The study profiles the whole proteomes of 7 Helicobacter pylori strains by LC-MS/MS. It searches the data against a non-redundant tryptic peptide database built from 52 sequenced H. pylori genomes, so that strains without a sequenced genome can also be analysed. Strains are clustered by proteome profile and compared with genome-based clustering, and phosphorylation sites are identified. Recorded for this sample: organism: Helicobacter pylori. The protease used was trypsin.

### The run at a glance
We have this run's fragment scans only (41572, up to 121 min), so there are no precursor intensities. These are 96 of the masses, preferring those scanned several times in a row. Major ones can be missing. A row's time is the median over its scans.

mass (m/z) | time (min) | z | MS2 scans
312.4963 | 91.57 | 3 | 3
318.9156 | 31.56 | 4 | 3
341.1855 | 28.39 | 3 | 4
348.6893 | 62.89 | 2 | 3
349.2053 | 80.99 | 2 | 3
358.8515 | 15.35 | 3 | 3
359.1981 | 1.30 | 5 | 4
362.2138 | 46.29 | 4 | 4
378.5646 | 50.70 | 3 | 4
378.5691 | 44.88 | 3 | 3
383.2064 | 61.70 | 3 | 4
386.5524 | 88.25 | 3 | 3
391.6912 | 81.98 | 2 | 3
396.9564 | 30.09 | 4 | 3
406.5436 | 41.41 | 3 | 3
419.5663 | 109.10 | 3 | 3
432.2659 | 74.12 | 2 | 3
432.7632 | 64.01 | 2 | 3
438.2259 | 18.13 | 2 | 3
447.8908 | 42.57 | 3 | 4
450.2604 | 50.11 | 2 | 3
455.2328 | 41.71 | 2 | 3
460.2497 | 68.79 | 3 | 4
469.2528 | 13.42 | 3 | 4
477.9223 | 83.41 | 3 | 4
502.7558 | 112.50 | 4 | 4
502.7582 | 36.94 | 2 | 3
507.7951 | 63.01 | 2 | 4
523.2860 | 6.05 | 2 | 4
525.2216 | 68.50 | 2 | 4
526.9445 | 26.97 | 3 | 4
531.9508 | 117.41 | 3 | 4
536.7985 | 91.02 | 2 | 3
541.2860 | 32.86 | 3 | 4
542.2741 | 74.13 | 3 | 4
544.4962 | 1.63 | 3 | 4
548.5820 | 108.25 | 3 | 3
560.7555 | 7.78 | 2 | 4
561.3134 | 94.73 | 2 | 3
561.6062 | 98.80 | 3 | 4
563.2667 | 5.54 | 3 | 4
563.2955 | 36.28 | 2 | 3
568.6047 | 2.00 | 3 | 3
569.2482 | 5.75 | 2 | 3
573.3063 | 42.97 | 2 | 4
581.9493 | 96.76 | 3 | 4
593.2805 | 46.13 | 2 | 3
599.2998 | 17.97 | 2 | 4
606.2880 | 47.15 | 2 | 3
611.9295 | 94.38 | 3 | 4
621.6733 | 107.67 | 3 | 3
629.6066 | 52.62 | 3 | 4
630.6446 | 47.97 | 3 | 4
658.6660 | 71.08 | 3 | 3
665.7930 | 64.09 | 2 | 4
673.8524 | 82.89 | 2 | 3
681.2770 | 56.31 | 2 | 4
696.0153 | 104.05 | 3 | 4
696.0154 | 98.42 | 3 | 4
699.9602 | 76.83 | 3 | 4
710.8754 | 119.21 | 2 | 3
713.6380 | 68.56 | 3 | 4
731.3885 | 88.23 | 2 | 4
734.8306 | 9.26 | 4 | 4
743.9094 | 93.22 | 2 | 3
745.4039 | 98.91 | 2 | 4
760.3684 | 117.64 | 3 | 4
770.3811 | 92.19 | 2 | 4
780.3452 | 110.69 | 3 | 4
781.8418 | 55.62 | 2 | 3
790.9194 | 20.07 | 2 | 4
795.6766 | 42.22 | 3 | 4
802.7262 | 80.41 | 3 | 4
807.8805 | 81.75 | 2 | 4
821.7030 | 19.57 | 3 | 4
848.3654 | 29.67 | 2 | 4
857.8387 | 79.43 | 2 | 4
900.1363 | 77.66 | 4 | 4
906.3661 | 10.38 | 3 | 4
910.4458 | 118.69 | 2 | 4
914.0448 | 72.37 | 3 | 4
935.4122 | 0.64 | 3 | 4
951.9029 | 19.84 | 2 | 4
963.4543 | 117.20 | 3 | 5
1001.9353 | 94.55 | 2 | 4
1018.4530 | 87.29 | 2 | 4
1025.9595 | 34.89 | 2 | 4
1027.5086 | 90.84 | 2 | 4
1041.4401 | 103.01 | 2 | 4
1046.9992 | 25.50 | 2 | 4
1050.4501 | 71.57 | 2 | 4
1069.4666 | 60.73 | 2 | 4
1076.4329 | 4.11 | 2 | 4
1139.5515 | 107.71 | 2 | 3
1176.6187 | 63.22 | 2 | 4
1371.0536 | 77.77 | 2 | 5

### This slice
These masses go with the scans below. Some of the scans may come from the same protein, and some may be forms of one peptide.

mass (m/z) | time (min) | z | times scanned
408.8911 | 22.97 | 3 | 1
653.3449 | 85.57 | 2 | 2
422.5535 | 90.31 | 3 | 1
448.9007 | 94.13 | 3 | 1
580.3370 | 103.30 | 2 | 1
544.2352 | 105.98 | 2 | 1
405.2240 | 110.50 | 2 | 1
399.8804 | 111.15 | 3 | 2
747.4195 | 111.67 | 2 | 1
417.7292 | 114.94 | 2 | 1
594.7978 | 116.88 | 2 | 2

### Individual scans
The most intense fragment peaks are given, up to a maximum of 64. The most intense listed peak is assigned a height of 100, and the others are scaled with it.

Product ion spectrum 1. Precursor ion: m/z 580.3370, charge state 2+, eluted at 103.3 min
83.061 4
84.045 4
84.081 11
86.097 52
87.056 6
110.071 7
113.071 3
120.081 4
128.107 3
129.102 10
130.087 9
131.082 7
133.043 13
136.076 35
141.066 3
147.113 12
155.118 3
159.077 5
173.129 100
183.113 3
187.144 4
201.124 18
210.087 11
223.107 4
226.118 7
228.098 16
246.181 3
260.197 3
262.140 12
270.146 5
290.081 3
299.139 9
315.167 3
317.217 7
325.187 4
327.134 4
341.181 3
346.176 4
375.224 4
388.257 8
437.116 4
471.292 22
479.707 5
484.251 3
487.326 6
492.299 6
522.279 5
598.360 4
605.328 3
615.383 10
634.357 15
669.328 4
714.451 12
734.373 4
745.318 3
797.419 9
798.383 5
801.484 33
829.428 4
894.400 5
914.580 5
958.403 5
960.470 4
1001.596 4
Peak identities:
immonium L/I	86.097
y8	801.484
b3-H2O	228.098
y7	714.451
y1	147.113
immonium K-NH3	84.081
y1-H2O	129.102
y6	615.383
y1-NH3	130.087
y4	388.257
y3	317.217
a2	131.082
y5	487.326
y10-H2O²⁺	492.299
b2	159.077
y9	914.580
immonium Q-NH3	84.045
y6-NH3	598.360
y10	1001.596
b2-H2O	141.066
int. SVQ	315.167
b4-H2O	341.181
y2	260.197
Suggested sequence: ASSLSVQVAGLK, probability 0.99
Source protein: UvrABC system protein A (uvrA, P56474)

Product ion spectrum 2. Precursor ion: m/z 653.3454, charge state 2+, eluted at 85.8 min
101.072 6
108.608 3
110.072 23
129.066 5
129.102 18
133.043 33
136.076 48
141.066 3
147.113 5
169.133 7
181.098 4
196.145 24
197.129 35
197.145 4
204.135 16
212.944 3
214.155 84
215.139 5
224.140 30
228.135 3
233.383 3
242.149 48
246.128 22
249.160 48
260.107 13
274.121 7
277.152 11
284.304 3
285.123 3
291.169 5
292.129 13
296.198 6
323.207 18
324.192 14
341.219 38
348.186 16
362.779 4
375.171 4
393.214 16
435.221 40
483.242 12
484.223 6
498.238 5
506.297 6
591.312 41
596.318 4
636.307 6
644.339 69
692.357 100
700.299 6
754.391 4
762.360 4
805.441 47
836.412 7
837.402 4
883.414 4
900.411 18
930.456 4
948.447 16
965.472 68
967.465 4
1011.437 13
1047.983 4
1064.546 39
Peak identities:
y8	692.357
a2	214.155
precursor-H2O²⁺	644.339
y10	965.472
b2	242.149
y9	805.441
y7	591.312
y5	435.221
y11	1064.546
b3	341.219
int. IT-H2O	197.129
immonium C(cam)	133.043
b2-H2O	224.140
int. C[Carbamidomethyl]I-CO	246.128
b3-H2O	323.207
y1-H2O	129.102
y4	348.186
y10-NH3	948.447
y2	204.135
b3-NH3	324.192
int. VC[Carbamidomethyl]	260.107
y10²⁺	483.242
int. C[Carbamidomethyl]I	274.121
b4-NH3	484.223
a1	101.072
y1	147.113
y3	291.169
int. IT	215.139
b5-H2O	596.318
b7-H2O	754.391
int. C[Carbamidomethyl]IT	375.171
Suggested sequence: QLVC[Carbamidomethyl]ITGVSGSGK, probability 0.99
Source protein: UvrABC system protein A (uvrA, P56474)

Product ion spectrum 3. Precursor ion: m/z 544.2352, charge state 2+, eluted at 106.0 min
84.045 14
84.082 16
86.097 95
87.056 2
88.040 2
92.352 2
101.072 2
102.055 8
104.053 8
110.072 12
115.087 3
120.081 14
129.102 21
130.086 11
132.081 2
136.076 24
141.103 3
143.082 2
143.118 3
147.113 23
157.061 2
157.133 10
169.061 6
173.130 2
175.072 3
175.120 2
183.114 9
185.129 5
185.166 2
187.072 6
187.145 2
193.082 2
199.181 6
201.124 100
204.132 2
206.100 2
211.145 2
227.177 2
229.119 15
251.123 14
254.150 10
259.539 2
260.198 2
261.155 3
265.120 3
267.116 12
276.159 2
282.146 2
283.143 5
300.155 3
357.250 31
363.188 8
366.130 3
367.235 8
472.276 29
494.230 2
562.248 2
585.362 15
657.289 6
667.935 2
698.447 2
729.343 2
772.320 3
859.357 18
Peak identities:
a2	201.124
immonium L/I	86.097
immonium Y	136.076
y1	147.113
y1-H2O	129.102
y7	859.357
immonium K-NH3	84.082
b2	229.119
immonium E-H2O	84.045
y1-NH3	130.086
immonium M	104.053
immonium E	102.055
y3	363.188
y5	657.289
y6	772.320
int. SDY	366.130
a1	88.040
y4	494.230
y2	276.159
Suggested sequence: DLSDYMSEK, probability 0.99
Source protein: UvrABC system protein A (uvrA, P56474)

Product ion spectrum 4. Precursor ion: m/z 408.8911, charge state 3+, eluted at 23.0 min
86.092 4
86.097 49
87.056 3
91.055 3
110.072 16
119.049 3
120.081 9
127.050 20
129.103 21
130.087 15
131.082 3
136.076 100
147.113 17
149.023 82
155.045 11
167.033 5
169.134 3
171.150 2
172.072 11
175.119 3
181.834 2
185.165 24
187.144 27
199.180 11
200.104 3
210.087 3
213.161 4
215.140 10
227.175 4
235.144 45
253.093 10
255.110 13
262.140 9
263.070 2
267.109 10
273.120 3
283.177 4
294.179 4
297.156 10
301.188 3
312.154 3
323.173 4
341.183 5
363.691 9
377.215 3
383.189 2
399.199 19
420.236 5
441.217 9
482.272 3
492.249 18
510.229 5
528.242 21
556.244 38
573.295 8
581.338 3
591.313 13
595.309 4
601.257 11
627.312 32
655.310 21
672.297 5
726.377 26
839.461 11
Peak identities:
immonium L/I	86.097
y5	627.312
y6	726.377
y1-H2O	129.103
y4	528.242
y3	399.199
y1	147.113
immonium H	110.072
y1-NH3	130.087
b3-H2O	255.110
b2-NH3	155.045
b2	172.072
y7	839.461
y6²⁺	363.691
y2	262.140
y4-H2O	510.229
y7²⁺	420.236
b9²⁺	482.272
y3²⁺	200.104
immonium N	87.056
b6-NH3	581.338
b3	273.120
Suggested sequence: GNTLIVVEHDK, probability 0.99
Source protein: UvrABC system protein A (uvrA, P56474)

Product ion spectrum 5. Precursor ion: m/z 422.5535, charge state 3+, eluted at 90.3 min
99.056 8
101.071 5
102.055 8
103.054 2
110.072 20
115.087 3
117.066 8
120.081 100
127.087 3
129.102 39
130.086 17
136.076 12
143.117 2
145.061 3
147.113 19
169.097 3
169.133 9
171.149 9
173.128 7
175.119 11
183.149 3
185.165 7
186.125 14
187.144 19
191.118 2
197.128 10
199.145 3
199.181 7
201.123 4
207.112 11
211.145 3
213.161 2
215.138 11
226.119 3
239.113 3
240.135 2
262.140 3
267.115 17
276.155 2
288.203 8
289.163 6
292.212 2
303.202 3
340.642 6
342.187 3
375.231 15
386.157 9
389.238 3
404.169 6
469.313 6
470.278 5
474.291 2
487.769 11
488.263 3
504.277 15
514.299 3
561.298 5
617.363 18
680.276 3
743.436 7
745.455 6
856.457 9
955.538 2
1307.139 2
Peak identities:
immonium F	120.081
y5	617.363
y4	504.277
y3	375.231
y8²⁺	487.769
y1	175.119
a2	117.066
immonium E	102.055
y2	288.203
y6	745.455
y9²⁺	561.298
b2	145.061
Suggested sequence: GSFNDKLESLR, probability 0.99
Source protein: UvrABC system protein A (uvrA, P56474)

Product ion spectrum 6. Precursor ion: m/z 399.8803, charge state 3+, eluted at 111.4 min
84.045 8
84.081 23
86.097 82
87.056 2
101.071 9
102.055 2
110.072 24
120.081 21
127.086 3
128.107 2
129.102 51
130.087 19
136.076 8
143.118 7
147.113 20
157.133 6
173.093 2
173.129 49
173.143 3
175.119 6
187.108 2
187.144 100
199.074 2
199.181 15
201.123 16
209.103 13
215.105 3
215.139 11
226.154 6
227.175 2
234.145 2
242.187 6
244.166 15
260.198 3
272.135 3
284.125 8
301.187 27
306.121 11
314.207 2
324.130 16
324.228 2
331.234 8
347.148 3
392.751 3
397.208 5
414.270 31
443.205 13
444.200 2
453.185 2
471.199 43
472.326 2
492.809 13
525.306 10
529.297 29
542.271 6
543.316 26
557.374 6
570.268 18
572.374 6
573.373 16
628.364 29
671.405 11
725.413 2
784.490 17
Peak identities:
immonium L/I	86.097
y1-H2O	129.102
b4	471.199
y4	414.270
y5	529.297
y6	628.364
y3	301.187
immonium H	110.072
immonium K-NH3	84.081
immonium F	120.081
y1	147.113
y1-NH3	130.087
b5	570.268
b3	324.130
y2	244.166
a4	443.205
b2	209.103
b3-H2O	306.121
a5	542.271
y2-H2O	226.154
int. VD	215.105
int. VD-CO	187.108
b4-H2O	453.185
Suggested sequence: HADFVVDIGPK, probability 0.99
Source protein: UvrABC system protein A (uvrA, P56474)
Likely also present: TLSIIKPDALK, 3+, precursor 400.25. Ions: b2 215.139, y2 260.198, y3 331.234, y5 543.316, y6 671.405, y7 784.490

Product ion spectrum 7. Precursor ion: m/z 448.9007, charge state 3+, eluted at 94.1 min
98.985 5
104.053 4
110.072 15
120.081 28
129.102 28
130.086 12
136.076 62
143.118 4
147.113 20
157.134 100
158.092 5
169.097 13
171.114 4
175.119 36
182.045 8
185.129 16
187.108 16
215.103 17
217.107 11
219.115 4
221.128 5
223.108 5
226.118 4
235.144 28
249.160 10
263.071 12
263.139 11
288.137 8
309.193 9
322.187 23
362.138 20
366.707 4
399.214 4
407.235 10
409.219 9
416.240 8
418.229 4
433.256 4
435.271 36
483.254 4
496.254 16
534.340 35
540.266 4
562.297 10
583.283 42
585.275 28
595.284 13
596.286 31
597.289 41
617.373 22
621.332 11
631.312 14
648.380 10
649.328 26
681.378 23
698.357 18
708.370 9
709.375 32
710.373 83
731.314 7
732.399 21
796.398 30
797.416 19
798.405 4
Peak identities:
immonium Y	136.076
y5	583.283
y1	175.119
b5	649.328
y4	496.254
a5	621.332
b4	562.297
y3	409.219
y1-NH3	158.092
b3	433.256
Suggested sequence: RYLESLSSYAR, probability 0.99
Source protein: UvrABC system protein A (uvrA, P56474)

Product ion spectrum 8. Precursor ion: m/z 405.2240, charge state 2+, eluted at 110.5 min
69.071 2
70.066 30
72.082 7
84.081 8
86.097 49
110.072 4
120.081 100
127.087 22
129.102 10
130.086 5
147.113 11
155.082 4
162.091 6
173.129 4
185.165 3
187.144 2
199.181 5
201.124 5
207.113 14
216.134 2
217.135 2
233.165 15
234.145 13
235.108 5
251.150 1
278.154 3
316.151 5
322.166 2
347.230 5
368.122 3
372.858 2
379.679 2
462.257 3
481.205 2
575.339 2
Peak identities:
immonium F	120.081
immonium L/I	86.097
a2	207.113
y2	234.145
y1	147.113
y1-H2O	129.102
immonium K-NH3	84.081
y1-NH3	130.086
y3	347.230
b2	235.108
int. SLD	316.151
int. SL	201.124
int. SL-CO	173.129
y4	462.257
y2-H2O	216.134
y5	575.339
Suggested sequence: FSLDISK, probability 0.99
Source protein: UvrABC system protein A (uvrA, P56474)

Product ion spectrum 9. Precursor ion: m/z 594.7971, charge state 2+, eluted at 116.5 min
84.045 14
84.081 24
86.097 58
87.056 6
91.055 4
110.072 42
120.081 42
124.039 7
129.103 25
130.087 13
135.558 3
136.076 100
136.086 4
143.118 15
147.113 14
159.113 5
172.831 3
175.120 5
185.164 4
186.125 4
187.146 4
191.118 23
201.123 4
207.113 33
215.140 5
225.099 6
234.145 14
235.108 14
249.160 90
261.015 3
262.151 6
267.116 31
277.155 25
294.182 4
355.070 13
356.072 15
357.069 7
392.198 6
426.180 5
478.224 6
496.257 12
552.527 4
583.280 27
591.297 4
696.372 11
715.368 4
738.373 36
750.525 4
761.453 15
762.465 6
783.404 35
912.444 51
Compared with scan 7, this peptide measures about 156.10 Da lighter. Shared peaks include that scan's y1, y4 and y5. Moved by the same mass: that scan's b3 to 277.155 (b2 here).
Peak identities:
immonium Y	136.076
a2	249.160
immonium L/I	86.097
y8	912.444
y7	783.404
int. YA-CO	207.113
y5	583.280
b2	277.155
int. YA	235.108
immonium E-H2O	84.045
y4	496.257
y6	696.372
y1	175.120
int. SL	201.123
Suggested sequence: YLESLSSYAR, probability 0.99
Source protein: UvrABC system protein A (uvrA, P56474)

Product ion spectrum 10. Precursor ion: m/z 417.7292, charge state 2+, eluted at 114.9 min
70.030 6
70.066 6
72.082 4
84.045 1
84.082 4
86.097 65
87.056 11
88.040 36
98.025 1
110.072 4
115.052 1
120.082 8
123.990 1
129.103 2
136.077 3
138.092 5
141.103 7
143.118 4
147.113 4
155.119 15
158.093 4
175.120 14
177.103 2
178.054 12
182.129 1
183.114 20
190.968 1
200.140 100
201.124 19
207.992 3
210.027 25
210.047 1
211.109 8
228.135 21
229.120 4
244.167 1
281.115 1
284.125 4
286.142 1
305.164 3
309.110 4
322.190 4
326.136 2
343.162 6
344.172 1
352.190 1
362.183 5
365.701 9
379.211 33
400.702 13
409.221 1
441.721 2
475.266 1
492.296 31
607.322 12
Peak identities:
a2	200.140
immonium L/I	86.097
immonium D	88.040
y3	379.211
y4	492.296
b2	228.135
int. LD-CO	201.124
y1	175.120
y5	607.322
a1	87.056
immonium F	120.082
b2-NH3	211.109
b3	343.162
y3-NH3	362.183
y1-NH3	158.093
y2	322.190
int. LD	229.120
y2-NH3	305.164
b3-NH3	326.136
y6-NH3²⁺	352.190
int. DIG	286.142
y4-NH3	475.266
Suggested sequence: NLDIGFR, probability 0.98
Source protein: Outer membrane protein (A0A060PQ77)

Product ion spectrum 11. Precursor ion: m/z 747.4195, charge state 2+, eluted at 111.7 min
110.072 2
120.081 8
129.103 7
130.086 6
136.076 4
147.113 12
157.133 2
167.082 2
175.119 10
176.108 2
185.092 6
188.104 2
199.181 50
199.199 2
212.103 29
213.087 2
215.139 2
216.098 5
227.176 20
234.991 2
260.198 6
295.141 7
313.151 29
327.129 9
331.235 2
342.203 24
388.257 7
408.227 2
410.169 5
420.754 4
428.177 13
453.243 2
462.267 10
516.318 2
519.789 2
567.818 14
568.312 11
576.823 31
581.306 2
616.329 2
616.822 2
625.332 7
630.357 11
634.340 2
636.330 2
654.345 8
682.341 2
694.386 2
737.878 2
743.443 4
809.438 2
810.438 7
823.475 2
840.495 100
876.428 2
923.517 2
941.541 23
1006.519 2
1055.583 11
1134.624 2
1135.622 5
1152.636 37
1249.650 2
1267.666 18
Peak identities:
y8	840.495
a2	199.181
y11	1152.636
y11²⁺	576.823
int. PN	212.103
int. PNT	313.151
b3	342.203
y9	941.541
b2	227.176
y12	1267.666
y11-H2O²⁺	567.818
int. DPNT	428.177
y1	147.113
y10	1055.583
y11-NH3²⁺	568.312
y6	630.357
y9-H2O²⁺	462.267
int. DPN	327.129
b6	654.345
y12-H2O²⁺	625.332
int. PNT-H2O	295.141
y4	388.257
y1-H2O	129.103
int. DP-CO	185.092
y2	260.198
y1-NH3	130.086
int. NT	216.098
y11-NH3	1135.622
y8²⁺	420.754
y7	743.443
y12²⁺	634.340
y5	516.318
b6-H2O	636.330
y3	331.235
int. DP	213.087
int. PLNQGA	581.306
y12-H2O	1249.650
y10-NH3²⁺	519.789
y8-NH3	823.475
y11-H2O	1134.624
int. NT-CO	188.104
Suggested sequence: ILDPNTPLNQGAIK, probability 0.99
Source protein: UvrABC system protein A (uvrA, P56474)

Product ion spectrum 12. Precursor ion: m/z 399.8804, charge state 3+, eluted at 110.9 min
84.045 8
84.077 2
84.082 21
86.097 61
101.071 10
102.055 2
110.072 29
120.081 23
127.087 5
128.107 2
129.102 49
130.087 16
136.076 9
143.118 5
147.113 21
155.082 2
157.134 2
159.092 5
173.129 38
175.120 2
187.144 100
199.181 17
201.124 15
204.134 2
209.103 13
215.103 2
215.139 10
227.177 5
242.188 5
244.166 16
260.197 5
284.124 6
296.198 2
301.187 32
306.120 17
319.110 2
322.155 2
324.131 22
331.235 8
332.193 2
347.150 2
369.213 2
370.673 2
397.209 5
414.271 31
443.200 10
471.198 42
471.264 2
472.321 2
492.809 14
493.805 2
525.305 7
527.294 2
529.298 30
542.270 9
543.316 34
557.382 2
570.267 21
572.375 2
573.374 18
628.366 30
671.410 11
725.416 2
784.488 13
The same precursor as scan 6. The peaks in common include that scan's b4, b5, y1, y2, y3, y4, y5 and y6.
Peak identities:
immonium L/I	86.097
y1-H2O	129.102
b4	471.198
y3	301.187
y4	414.271
y5	529.298
y6	628.366
immonium H	110.072
immonium F	120.081
b3	324.131
b5	570.267
y1	147.113
immonium K-NH3	84.082
b3-H2O	306.120
y1-NH3	130.087
y2	244.166
b2	209.103
a4	443.200
a5	542.270
int. GP-CO	127.087
int. VD	215.103
int. GP	155.082
Suggested sequence: HADFVVDIGPK, probability 0.99
Source protein: UvrABC system protein A (uvrA, P56474)
Likely also present: TLSIIKPDALK, 3+, precursor 400.25. Ions: b2 215.139, y2 260.197, y3 331.235, y5 543.316, y6 671.410, y7 784.488

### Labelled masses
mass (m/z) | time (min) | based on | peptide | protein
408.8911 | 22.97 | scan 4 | GNTLIVVEHDK | uvrA
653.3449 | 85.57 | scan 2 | QLVC[Carbamidomethyl]ITGVSGSGK | uvrA
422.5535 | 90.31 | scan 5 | GSFNDKLESLR | uvrA
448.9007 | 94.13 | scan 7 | RYLESLSSYAR | uvrA
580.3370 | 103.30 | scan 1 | ASSLSVQVAGLK | uvrA
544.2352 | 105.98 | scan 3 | DLSDYMSEK | uvrA
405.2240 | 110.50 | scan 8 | FSLDISK | uvrA
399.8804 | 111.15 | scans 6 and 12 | HADFVVDIGPK | uvrA
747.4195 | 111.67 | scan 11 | ILDPNTPLNQGAIK | uvrA
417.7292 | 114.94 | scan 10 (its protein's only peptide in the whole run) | NLDIGFR | Outer membrane protein (A0A060PQ77) (rests on one peptide)
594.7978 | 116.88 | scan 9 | YLESLSSYAR | uvrA

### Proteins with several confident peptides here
- Scans 1, 2, 3, 4, 5, 6, 7, 8, 9, 11 and 12: 10 peptides of UvrABC system protein A (uvrA, P56474). These scans cover residues 52-62, 160-170, 288-308, 385-393, 405-416, 531-541, 546-556 and 625-637 of its 935 residues.